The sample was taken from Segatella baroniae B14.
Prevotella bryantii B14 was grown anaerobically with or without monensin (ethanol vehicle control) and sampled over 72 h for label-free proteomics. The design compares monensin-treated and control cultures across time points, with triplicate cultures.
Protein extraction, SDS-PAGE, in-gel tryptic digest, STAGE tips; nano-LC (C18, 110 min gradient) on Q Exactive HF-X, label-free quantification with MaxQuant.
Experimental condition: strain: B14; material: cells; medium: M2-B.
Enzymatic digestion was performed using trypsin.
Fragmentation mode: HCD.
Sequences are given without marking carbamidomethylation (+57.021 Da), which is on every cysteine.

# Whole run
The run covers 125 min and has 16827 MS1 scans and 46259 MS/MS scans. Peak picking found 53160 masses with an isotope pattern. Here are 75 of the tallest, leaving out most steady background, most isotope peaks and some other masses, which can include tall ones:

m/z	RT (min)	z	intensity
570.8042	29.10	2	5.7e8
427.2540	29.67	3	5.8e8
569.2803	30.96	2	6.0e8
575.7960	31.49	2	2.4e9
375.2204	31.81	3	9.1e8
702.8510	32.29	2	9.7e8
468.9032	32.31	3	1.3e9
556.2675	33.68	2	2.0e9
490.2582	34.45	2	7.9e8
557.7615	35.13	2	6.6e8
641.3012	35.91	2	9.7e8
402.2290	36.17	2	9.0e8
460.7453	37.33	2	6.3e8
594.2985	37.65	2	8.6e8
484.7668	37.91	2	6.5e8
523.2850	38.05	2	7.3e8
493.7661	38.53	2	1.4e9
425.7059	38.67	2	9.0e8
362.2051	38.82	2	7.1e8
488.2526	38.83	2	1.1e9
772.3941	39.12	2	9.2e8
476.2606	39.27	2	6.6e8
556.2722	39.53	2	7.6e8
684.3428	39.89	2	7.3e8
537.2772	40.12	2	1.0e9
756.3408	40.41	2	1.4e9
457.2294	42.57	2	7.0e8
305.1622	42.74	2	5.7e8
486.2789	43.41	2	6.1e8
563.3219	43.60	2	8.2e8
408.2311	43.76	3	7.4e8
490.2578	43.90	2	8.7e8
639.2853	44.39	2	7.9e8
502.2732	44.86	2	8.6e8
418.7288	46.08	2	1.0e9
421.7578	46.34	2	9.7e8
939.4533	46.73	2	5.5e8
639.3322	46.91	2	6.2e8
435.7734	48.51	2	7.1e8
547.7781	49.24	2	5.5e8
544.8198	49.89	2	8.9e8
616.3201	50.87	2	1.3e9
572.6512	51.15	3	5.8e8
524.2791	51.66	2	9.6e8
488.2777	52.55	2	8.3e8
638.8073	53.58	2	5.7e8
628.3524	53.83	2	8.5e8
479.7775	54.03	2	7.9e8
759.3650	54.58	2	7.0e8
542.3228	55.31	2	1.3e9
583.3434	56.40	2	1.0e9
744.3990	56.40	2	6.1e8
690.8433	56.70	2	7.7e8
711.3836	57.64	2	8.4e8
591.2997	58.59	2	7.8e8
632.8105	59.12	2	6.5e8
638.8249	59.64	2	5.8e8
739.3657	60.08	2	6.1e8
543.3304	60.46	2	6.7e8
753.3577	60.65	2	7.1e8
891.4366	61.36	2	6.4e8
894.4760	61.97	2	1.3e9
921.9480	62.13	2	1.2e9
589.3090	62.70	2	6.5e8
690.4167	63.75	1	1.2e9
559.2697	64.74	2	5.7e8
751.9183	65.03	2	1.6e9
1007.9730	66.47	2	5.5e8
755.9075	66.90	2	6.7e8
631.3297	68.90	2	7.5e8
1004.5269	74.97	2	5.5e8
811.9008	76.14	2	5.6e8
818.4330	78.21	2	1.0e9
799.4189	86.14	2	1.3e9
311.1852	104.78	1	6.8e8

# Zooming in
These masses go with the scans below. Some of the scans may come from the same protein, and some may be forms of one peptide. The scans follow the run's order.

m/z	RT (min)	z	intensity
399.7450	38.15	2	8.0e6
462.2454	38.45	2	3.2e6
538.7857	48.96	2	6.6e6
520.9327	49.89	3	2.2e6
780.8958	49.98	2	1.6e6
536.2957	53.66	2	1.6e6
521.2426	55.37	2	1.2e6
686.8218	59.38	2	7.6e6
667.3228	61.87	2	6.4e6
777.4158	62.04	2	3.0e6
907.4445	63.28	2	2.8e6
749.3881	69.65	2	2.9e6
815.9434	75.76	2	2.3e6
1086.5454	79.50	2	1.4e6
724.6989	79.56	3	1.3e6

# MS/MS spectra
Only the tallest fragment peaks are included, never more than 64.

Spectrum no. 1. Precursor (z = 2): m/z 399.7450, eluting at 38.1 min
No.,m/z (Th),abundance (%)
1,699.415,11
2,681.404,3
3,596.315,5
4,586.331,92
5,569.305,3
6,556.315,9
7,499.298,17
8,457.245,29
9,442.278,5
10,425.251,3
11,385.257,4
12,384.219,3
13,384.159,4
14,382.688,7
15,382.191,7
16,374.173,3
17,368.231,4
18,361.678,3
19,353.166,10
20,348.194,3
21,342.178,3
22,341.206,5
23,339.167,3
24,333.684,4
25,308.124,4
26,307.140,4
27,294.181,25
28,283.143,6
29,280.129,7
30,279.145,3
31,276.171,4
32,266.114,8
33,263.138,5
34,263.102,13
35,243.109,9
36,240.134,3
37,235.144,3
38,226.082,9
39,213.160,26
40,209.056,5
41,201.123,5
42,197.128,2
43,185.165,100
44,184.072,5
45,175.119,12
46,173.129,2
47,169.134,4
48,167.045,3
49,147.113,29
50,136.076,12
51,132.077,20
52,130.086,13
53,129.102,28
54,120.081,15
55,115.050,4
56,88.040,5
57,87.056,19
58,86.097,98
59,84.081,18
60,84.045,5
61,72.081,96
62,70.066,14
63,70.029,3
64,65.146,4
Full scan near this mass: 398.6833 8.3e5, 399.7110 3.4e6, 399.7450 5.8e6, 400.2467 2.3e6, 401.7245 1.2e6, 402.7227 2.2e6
Interpretation: VLSGGPIR (0.99)
Protein: Uncharacterized protein (PBR_0480, D8DZY3, Segatella baroniae)
Ion assignments: y1 175.119, y3 385.257, y4 442.278, y5 499.298, y6 586.331, y7 699.415, b2 213.160, y3-NH3 368.231, y4-NH3 425.251, y6-NH3 569.305, y7-H2O 681.404, y7-H2O++ 341.206, a2 185.165, internal GG-CO 87.056, internal GG 115.050, internal LS-CO 173.129, internal LS 201.123, immonium P 70.066, immonium V 72.081, immonium L/I 86.097

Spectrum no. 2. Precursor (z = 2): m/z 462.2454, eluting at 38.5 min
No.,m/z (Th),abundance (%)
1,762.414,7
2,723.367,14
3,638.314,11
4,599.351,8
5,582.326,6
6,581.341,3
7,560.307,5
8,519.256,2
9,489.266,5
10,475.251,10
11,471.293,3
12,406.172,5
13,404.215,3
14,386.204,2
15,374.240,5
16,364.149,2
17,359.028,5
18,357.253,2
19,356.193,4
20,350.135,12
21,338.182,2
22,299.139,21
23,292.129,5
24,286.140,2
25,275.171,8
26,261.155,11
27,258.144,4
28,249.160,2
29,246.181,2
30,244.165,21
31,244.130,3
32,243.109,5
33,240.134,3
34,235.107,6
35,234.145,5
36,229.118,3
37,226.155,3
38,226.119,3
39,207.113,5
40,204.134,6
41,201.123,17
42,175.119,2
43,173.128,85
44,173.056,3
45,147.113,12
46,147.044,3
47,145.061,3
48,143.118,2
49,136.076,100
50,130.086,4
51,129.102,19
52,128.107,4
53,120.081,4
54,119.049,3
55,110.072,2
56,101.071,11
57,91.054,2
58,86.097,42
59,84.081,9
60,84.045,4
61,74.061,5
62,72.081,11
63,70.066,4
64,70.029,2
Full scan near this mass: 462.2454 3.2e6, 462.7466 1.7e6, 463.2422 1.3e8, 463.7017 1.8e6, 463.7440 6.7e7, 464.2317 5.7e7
Interpretation: TVYADLNK (0.99)
Protein: Uncharacterized protein (PBR_0480, D8DZY3, Segatella baroniae)
Ion assignments: y1 147.113, y2 261.155, y3 374.240, y4 489.266, y5 560.307, y6 723.367, b2 201.123, y1-H2O 129.102, y1-NH3 130.086, y2-NH3 244.130, a1 74.061, a2 173.128, internal YA-CO 207.113, internal DL 229.118, internal YA 235.107, internal YAD 350.135, immonium V 72.081, immonium K-NH3 84.081, immonium L/I 86.097, immonium Y 136.076
Probably mixed in: YYQNLPK, charge 2, m/z 463.24; its peaks: y2 244.165, y3 357.253, y4 471.293, y5 599.351, y6 762.414

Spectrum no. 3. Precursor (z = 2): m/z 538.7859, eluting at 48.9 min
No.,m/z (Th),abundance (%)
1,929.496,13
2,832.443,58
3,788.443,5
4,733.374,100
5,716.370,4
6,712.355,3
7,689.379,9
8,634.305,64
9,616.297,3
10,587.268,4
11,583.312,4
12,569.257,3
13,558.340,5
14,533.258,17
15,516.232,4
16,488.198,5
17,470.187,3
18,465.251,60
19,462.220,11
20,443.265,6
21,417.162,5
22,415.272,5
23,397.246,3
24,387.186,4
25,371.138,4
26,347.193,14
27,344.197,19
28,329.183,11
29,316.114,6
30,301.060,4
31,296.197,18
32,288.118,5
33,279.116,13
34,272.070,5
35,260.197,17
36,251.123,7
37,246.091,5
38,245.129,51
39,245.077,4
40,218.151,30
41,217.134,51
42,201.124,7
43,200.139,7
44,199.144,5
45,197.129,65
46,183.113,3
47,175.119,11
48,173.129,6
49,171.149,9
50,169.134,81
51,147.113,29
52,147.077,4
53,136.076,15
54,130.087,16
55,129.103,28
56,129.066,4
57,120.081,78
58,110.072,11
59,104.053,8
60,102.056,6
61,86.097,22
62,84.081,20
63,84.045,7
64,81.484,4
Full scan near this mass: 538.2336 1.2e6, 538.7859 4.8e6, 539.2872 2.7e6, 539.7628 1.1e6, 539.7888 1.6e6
Interpretation: FPVVTADEAK (0.99)
Protein: Uncharacterized protein (PBR_0480, D8DZY3, Segatella baroniae)
Ion assignments: y1 147.113, y2 218.151, y3 347.193, y4 462.220, y5 533.258, y6 634.305, y7 733.374, y8 832.443, y9 929.496, y9++ 465.251, b2 245.129, b3 344.197, b4 443.265, y1-H2O 129.103, y1-NH3 130.087, y2-H2O 200.139, y2-NH3 201.124, y3-H2O 329.183, y5-NH3 516.232, y6-H2O 616.297, a2 217.134, a4 415.272, internal PV-CO 169.134, internal VV-CO 171.149, internal PV 197.129, internal VV 199.144, internal DE 245.077, internal TAD 288.118, internal PVV 296.197, internal ADE 316.114, internal VTAD 387.186, internal PVVT 397.246, internal TADE 417.162, internal PVVTAD 583.312, immonium E-H2O 84.045, immonium K-NH3 84.081, immonium E 102.056, immonium F 120.081

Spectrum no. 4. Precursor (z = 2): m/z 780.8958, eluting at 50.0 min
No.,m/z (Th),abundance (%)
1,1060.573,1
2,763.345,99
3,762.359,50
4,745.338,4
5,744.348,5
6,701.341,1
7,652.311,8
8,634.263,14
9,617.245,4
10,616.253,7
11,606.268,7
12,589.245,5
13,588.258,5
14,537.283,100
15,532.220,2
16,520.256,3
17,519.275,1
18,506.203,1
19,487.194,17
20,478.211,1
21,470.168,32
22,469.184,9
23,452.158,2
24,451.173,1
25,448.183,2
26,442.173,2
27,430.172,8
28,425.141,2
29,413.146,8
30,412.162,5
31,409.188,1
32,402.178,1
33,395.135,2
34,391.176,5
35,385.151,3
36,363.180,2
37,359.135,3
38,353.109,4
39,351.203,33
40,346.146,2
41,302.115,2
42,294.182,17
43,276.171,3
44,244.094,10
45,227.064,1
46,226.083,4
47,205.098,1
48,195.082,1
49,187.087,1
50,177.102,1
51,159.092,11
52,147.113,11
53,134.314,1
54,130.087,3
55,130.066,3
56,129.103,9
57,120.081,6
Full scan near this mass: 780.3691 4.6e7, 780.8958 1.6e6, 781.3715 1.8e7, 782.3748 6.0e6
Interpretation: YAEHSVLAQGTWAK (0.60)
Protein: Uncharacterized protein (PBR_0480, D8DZY3, Segatella baroniae), if the peptide is right
Ion assignments: y1 147.113, y10 1060.573, y1-H2O 129.103, y1-NH3 130.087, b3-H2O 346.146, b10-NH3++ 520.256, immonium W 159.092

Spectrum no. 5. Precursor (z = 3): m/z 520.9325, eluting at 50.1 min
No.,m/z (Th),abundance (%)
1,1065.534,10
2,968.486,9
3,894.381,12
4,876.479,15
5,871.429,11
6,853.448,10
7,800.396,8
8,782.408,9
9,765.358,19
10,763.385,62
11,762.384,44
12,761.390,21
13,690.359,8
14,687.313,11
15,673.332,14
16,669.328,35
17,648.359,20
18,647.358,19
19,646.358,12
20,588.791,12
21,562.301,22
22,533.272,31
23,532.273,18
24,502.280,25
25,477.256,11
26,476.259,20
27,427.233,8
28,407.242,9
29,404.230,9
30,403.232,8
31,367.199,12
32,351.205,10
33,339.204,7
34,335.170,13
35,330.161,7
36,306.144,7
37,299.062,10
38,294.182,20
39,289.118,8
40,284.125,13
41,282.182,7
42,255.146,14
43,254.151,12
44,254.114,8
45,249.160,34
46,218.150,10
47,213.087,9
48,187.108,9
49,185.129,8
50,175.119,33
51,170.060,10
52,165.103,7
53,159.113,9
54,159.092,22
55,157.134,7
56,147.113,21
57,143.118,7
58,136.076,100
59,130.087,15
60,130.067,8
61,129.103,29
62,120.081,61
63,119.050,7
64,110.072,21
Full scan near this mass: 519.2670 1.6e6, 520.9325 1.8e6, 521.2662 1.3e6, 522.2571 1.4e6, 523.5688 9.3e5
Interpretation: YAEHSVLAQGTWAK (0.99)
Protein: Uncharacterized protein (PBR_0480, D8DZY3, Segatella baroniae)
Ion assignments: y1 147.113, y2 218.150, y3 404.230, y5 562.301, y6 690.359, y7 761.390, b6 687.313, b7 800.396, b8 871.429, y1-H2O 129.103, y1-NH3 130.087, y6-NH3 673.332, immonium H 110.072, immonium Y 136.076, immonium W 159.092

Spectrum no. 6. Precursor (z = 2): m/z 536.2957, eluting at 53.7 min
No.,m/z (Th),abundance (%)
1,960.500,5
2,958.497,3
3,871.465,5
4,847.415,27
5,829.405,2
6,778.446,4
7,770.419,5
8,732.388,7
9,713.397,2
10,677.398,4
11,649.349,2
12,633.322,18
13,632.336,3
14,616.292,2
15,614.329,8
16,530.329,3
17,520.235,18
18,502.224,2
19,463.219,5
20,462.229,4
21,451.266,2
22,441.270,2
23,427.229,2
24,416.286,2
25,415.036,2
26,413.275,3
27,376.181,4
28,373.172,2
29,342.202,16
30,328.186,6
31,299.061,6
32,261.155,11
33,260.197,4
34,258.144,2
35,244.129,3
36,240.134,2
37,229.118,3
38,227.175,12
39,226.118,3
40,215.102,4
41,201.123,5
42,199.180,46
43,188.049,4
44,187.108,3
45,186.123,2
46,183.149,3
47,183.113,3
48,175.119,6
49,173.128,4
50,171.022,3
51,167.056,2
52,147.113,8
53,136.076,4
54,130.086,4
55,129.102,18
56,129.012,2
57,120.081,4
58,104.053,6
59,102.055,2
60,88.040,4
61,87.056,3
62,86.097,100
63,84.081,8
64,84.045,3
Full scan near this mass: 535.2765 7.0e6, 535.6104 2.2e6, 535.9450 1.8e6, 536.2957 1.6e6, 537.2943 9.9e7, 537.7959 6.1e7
Interpretation: LSTGVYIYR (0.99)
Protein: Uncharacterized protein (PBR_0480, D8DZY3, Segatella baroniae)
Ion assignments: y1 175.119, y3 451.266, y4 614.329, y5 713.397, y6 770.419, y7 871.465, y8 958.497, b2 201.123, y7-H2O++ 427.229, b2-H2O 183.113, a2 173.128, internal TGV-H2O 240.134, internal TGV 258.144, immonium L/I 86.097, immonium Y 136.076
Probably mixed in: IIDVLGSDNK, charge 2, m/z 537.29; its peaks: y1 147.113, b2 227.175, y2 261.155, b3 342.202, y3 376.181, b4 441.270, y5 520.235, y6 633.322, y7 732.388, y8 847.415, y9 960.500

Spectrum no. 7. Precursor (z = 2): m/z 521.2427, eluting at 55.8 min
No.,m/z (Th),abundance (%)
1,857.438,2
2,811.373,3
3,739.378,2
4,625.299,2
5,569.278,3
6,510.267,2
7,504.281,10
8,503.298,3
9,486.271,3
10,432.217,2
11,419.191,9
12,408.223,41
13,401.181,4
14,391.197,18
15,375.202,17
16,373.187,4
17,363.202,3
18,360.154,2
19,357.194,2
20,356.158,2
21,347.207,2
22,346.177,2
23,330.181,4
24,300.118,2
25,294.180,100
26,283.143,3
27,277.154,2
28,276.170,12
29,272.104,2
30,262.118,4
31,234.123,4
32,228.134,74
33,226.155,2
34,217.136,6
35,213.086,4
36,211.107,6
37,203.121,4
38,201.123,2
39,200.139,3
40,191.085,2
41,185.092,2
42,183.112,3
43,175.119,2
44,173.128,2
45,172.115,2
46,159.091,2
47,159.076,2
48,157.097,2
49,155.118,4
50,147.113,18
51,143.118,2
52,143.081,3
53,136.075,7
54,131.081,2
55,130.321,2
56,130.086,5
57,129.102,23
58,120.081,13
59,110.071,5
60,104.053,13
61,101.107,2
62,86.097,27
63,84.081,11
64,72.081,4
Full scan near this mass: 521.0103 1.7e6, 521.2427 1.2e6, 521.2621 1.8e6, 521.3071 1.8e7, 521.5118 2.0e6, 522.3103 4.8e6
Interpretation: VMWDAYTR (0.90)
Protein: Uncharacterized protein (PBR_0480, D8DZY3, Segatella baroniae)
Ion assignments: y1 175.119, y2 276.170, y4 510.267, y5 625.299, y6 811.373, a2 203.121, immonium V 72.081, immonium M 104.053, immonium Y 136.075, immonium W 159.091

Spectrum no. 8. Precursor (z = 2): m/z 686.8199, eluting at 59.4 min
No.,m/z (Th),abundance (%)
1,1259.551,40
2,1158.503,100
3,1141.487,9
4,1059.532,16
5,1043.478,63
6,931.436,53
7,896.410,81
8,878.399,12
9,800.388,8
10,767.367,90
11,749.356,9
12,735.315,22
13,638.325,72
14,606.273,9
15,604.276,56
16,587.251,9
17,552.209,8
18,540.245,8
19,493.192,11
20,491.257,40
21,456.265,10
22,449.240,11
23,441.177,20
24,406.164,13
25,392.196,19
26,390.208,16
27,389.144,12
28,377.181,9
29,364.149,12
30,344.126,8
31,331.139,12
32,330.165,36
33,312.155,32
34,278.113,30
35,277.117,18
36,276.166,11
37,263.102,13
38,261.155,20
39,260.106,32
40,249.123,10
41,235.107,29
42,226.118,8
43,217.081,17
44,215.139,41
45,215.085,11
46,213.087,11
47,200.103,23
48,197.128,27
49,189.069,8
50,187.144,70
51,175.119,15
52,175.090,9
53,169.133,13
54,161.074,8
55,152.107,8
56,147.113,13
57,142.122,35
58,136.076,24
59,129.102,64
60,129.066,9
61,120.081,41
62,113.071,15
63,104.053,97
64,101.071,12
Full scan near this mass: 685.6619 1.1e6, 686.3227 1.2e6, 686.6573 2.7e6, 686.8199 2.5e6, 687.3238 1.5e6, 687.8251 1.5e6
Interpretation: ITDFEEFTNTR (0.99)
Protein: Uncharacterized protein (PBR_0480, D8DZY3, Segatella baroniae)
Ion assignments: y1 175.119, y2 276.166, y3 390.208, y4 491.257, y5 638.325, y6 767.367, y7 896.410, y8 1043.478, y9 1158.503, y10 1259.551, b2 215.139, b3 330.165, b5 606.273, b6 735.315, y6-H2O 749.356, y7-H2O 878.399, y9-NH3 1141.487, b2-H2O 197.128, b3-H2O 312.155, a2 187.144, internal TD 217.081, internal DF-CO 235.107, internal FT 249.123, internal DF 263.102, internal FE 277.117, internal TDF 364.149, internal TDFE 493.192, immonium F 120.081

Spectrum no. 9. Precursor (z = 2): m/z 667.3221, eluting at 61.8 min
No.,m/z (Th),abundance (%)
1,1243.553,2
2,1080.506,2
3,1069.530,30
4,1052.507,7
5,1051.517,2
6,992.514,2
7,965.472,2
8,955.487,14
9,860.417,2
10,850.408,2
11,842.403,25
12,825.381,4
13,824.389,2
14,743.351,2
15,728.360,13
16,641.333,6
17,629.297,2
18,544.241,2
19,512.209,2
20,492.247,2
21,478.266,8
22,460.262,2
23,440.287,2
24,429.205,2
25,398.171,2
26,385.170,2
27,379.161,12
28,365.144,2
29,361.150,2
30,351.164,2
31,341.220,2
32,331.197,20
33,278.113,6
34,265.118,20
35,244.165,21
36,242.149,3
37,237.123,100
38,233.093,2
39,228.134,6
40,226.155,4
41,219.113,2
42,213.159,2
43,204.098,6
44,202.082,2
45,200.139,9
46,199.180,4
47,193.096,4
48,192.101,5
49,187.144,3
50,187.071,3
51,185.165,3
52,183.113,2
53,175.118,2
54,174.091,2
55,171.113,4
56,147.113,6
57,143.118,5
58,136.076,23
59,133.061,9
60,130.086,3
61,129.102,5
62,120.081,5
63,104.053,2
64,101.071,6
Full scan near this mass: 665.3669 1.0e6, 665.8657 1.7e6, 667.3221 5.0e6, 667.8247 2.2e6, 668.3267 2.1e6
Interpretation: TYNLNSYFSPK (0.99)
Protein: Uncharacterized protein (PBR_0480, D8DZY3, Segatella baroniae)
Ion assignments: y1 147.113, y2 244.165, y3 331.197, y4 478.266, y5 641.333, y6 728.360, y7 842.403, y8 955.487, y9 1069.530, b2 265.118, b3 379.161, b4 492.247, y1-H2O 129.102, y1-NH3 130.086, y2-H2O 226.155, y7-H2O 824.389, y7-NH3 825.381, y9-H2O 1051.517, y9-NH3 1052.507, b3-H2O 361.150, a2 237.123, a3 351.164, internal NL-CO 200.139, internal NS 202.082, internal NL 228.134, internal YN 278.113, internal NSY 365.144, internal SYF 398.171, internal NLNS 429.205, immonium F 120.081, immonium Y 136.076

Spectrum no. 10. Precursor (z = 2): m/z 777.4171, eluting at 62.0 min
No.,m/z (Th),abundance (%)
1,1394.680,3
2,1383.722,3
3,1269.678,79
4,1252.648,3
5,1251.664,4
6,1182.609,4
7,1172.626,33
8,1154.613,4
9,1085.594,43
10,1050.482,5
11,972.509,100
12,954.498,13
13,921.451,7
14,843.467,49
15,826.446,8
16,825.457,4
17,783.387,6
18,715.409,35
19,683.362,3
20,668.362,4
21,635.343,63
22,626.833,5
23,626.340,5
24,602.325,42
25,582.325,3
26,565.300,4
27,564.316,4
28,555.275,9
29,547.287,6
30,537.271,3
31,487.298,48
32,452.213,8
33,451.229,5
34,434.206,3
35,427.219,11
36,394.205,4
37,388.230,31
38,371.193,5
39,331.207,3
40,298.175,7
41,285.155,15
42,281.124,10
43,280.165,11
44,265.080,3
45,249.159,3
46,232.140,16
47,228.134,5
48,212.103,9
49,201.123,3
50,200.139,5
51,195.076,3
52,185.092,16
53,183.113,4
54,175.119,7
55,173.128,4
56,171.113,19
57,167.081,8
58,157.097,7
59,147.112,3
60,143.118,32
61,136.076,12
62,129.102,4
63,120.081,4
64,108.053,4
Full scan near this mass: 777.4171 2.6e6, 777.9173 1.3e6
Interpretation: GLNPSIEQIDVGVGR (0.99)
Protein: Uncharacterized protein (PBR_0480, D8DZY3, Segatella baroniae)
Ion assignments: y1 175.119, y2 232.140, y3 331.207, y4 388.230, y5 487.298, y6 602.325, y7 715.409, y8 843.467, y9 972.509, y10 1085.594, y11 1172.626, y12 1269.678, y12++ 635.343, y13 1383.722, b2 171.113, b3 285.155, b6 582.325, y8-H2O 825.457, y8-NH3 826.446, y9-H2O 954.498, y11-H2O 1154.613, y12-H2O 1251.664, y12-NH3 1252.648, y12-H2O++ 626.340, y12-NH3++ 626.833, y13-H2O++ 683.362, b5-H2O 451.229, b5-NH3 452.213, b6-H2O 564.316, b6-NH3 565.300, a2 143.118, internal VG-CO 129.102, internal VG 157.097, internal PS-H2O 167.081, internal SI-CO 173.128, internal SI-H2O 183.113, internal PS 185.092, internal LN-CO 200.139, internal SI 201.123, internal NP 212.103, internal LN 228.134, internal PSI-H2O 280.165, internal PSI 298.175, internal IEQ 371.193, internal PSIE 427.219, internal PSIEQ 555.275, internal PSIEQI 668.362

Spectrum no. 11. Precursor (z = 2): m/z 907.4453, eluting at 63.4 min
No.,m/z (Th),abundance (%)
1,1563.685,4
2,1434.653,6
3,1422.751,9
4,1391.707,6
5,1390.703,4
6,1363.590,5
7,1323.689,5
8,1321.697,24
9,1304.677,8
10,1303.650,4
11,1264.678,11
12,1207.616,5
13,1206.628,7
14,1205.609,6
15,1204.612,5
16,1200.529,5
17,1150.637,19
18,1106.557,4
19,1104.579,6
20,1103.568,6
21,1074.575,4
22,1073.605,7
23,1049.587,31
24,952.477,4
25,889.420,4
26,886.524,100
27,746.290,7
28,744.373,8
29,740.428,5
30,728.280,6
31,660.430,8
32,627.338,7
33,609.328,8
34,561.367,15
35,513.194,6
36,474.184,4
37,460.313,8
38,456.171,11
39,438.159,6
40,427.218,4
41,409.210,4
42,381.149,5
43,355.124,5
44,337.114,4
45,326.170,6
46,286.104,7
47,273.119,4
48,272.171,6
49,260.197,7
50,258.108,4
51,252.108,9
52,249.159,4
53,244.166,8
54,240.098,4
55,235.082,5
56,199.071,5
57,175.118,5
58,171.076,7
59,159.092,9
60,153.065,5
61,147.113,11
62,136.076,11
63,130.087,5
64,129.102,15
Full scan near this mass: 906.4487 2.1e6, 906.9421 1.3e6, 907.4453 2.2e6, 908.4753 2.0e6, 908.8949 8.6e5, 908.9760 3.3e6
Interpretation: ESSSTGNTYPEVTSLIK at M+1 (0.99)
Protein: Uncharacterized protein (PBR_0480, D8DZY3, Segatella baroniae)
Ion assignments: y1 147.113, y2 260.197, y4 460.313, y5 561.367, y6 660.430, y8 886.524, y9 1049.587, y10 1150.637, y11 1264.678, y12 1321.697, y13 1422.751, y1-H2O 129.102, y1-NH3 130.087, y12-NH3 1304.677, b2-H2O 199.071, b3-H2O 286.104, b5-H2O 474.184, b8-H2O 746.290, internal TGN 273.119, internal PEV 326.170, internal PEVT 427.218, internal PEVTSL 627.338, immonium Y 136.076

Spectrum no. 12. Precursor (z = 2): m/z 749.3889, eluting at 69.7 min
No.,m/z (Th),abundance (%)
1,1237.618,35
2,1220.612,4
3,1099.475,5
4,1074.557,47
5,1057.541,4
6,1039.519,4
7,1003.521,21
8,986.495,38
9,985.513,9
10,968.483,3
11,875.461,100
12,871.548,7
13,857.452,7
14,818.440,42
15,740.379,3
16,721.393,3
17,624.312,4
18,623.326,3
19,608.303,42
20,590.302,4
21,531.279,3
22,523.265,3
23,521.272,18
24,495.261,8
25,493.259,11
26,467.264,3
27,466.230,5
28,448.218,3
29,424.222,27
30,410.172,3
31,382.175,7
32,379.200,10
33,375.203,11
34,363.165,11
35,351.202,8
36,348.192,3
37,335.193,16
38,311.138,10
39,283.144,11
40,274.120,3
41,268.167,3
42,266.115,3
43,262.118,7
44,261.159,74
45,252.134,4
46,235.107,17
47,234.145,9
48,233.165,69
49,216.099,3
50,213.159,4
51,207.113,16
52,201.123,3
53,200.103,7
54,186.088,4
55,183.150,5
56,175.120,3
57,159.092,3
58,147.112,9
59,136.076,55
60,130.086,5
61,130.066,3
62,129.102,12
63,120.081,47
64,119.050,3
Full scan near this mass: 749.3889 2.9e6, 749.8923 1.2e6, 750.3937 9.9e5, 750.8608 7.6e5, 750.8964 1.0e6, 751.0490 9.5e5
Interpretation: LFYAQGPISWTSK (0.99)
Protein: Uncharacterized protein (PBR_0480, D8DZY3, Segatella baroniae)
Ion assignments: y1 147.112, y2 234.145, y3 335.193, y4 521.272, y5 608.303, y6 721.393, y7 818.440, y8 875.461, y9 1003.521, y10 1074.557, y11 1237.618, b2 261.159, b3 424.222, b4 495.261, y1-H2O 129.102, y1-NH3 130.086, y8-H2O 857.452, y9-H2O 985.513, y9-NH3 986.495, y9-H2O++ 493.259, a2 233.165, a4 467.264, precursor-H2O++ 740.379, internal QG 186.088, internal AQ 200.103, internal IS 201.123, internal YA-CO 207.113, internal YA 235.107, internal GPI 268.167, internal SW 274.120, internal FY-CO 283.144, internal FY 311.138, internal YAQ 363.165, internal FYA 382.175, immonium F 120.081, immonium Y 136.076, immonium W 159.092

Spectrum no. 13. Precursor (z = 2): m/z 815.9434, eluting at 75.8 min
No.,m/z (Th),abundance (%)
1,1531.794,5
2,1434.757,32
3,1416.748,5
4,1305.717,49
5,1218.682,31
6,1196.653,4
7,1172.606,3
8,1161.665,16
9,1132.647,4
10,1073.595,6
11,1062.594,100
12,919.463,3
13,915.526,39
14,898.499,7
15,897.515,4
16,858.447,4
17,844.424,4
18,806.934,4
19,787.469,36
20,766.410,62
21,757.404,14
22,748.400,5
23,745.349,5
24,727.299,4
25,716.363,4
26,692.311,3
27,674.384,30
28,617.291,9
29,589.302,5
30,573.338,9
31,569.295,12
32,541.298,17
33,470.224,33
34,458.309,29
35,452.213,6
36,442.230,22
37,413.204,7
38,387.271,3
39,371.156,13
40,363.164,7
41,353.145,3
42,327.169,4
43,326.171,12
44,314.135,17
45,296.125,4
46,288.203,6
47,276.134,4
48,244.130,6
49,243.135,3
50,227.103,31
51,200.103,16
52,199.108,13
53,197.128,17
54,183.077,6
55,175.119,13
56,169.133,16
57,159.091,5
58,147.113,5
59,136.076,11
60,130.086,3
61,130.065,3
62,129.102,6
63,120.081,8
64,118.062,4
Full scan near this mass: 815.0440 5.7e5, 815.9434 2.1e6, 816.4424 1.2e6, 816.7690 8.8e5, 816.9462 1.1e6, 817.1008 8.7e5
Interpretation: VPESGVFQLTDAVIR (0.99)
Protein: Uncharacterized protein (PBR_0480, D8DZY3, Segatella baroniae)
Ion assignments: y1 175.119, y2 288.203, y3 387.271, y4 458.309, y5 573.338, y6 674.384, y7 787.469, y8 915.526, y9 1062.594, y10 1161.665, y11 1218.682, y12 1305.717, y13 1434.757, y14++ 766.410, b2 197.128, b3 326.171, b4 413.204, b5 470.224, b6 569.295, b7 716.363, b8 844.424, y8-H2O 897.515, y8-NH3 898.499, y13-H2O 1416.748, y14-H2O++ 757.404, b5-H2O 452.213, a2 169.133, a5 442.230, a6 541.298, precursor-H2O++ 806.934, internal PE-CO 199.108, internal PE 227.103, internal SGV 244.130, internal FQ 276.134, internal PES-H2O 296.125, internal PES 314.135, internal PESG 371.156, internal PESGVF 617.291, immonium F 120.081

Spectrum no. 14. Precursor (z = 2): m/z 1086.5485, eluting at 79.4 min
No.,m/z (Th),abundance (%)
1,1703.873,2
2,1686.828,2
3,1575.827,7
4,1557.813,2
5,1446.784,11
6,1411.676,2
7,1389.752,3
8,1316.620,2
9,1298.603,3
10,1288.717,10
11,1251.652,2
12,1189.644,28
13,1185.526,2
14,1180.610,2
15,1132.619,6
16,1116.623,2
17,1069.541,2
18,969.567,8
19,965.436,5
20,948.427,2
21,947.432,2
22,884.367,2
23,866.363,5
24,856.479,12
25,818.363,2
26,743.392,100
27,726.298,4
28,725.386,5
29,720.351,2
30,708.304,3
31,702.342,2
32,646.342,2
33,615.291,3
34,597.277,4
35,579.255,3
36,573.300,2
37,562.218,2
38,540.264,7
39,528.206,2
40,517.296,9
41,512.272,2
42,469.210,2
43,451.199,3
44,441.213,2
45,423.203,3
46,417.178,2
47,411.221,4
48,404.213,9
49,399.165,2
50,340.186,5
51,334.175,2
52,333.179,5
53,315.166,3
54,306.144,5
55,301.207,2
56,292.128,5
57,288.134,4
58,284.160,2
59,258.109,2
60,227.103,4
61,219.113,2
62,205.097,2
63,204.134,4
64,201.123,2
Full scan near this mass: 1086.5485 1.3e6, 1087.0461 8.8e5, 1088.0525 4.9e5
Interpretation: FGTYQEGTVGYLIPELAEGK (0.99)
Protein: Uncharacterized protein (PBR_0480, D8DZY3, Segatella baroniae)
Ion assignments: y2 204.134, y3 333.179, y4 404.213, y5 517.296, y6 646.342, y7 743.392, y8 856.479, y9 969.567, y10 1132.619, y11 1189.644, y12 1288.717, y13 1389.752, y14 1446.784, y15 1575.827, y16 1703.873, b2 205.097, b3 306.144, b4 469.210, b5 597.277, b6 726.298, b8 884.367, b12 1316.620, y3-H2O 315.166, y7-H2O 725.386, y15-H2O 1557.813, b3-H2O 288.134, b4-H2O 451.199, b5-H2O 579.255, b6-H2O 708.304, b8-H2O 866.363, b9-H2O 965.436, b11-H2O 1185.526, b12-H2O 1298.603, b13-H2O 1411.676, a4 441.213, internal TV 201.123, internal PE 227.103, internal QE 258.109, internal YQ 292.128, internal GYL 334.175, internal IPE 340.186, internal PELA 411.221, internal PELAE 540.264

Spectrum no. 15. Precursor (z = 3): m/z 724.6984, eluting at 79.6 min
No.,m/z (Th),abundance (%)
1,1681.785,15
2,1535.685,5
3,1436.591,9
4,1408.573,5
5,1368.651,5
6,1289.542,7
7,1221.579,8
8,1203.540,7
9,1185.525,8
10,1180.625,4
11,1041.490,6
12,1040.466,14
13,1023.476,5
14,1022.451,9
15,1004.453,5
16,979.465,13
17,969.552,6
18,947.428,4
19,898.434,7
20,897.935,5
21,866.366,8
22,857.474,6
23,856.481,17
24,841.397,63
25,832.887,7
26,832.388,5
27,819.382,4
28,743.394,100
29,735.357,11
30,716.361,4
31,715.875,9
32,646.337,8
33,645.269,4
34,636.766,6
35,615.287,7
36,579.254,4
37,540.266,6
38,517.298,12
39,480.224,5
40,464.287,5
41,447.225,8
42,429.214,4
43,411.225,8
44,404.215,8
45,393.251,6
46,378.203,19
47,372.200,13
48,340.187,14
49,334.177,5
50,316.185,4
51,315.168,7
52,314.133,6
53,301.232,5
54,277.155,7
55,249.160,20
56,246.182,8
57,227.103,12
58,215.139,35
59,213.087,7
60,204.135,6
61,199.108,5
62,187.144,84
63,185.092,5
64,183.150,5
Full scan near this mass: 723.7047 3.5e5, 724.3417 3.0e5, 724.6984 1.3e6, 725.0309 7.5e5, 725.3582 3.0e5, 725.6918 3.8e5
The same neutral mass as scan 14, in a different charge state and at about the same time. Shared peaks include scan 14's y2, y4, y5, y6, y7, y8 and y9.
Interpretation: FGTYQEGTVGYLIPELAEGK (0.90)
Protein: Uncharacterized protein (PBR_0480, D8DZY3, Segatella baroniae)
Ion assignments: y2 204.135, y4 404.215, y5 517.298, y6 646.337, y7 743.394, y7++ 372.200, y8 856.481, y9 969.552, b10 1040.466, b11 1203.540, y3-H2O 315.168, b5-H2O 579.254, b8-H2O 866.366, b10-H2O 1022.451, b11-H2O 1185.525, internal GYL 334.177, internal IPE 340.187, internal PELA 411.225, internal PELAE 540.266

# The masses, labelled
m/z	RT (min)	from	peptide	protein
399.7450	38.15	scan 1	VLSGGPIR	Uncharacterized protein (D8DZY3)
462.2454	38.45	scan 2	TVYADLNK	Uncharacterized protein (D8DZY3)
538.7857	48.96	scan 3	FPVVTADEAK	Uncharacterized protein (D8DZY3)
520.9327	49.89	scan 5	YAEHSVLAQGTWAK	Uncharacterized protein (D8DZY3)
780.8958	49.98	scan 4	YAEHSVLAQGTWAK (uncertain)	Uncharacterized protein (D8DZY3), if the peptide is right
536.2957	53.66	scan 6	LSTGVYIYR	Uncharacterized protein (D8DZY3)
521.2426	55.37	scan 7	VMWDAYTR	Uncharacterized protein (D8DZY3)
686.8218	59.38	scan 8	ITDFEEFTNTR	Uncharacterized protein (D8DZY3)
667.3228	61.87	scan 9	TYNLNSYFSPK	Uncharacterized protein (D8DZY3)
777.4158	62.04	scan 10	GLNPSIEQIDVGVGR	Uncharacterized protein (D8DZY3)
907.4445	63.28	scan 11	ESSSTGNTYPEVTSLIK at M+1	Uncharacterized protein (D8DZY3)
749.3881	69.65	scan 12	LFYAQGPISWTSK	Uncharacterized protein (D8DZY3)
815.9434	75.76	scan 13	VPESGVFQLTDAVIR	Uncharacterized protein (D8DZY3)
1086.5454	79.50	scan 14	FGTYQEGTVGYLIPELAEGK	Uncharacterized protein (D8DZY3)
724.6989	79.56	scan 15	FGTYQEGTVGYLIPELAEGK	Uncharacterized protein (D8DZY3)

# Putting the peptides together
- Scans 1, 2, 3, 5, 6, 7, 8, 9, 10, 11, 12, 13, 14 and 15: 13 peptides of Uncharacterized protein (PBR_0480, D8DZY3, Segatella baroniae). These scans cover residues 152-165, 168-182, 230-242, 384-391, 564-588, 645-669, 698-708, 750-757, 1020-1050 and 1150-1158 of its 1181 residues. Scan 4 may belong here too.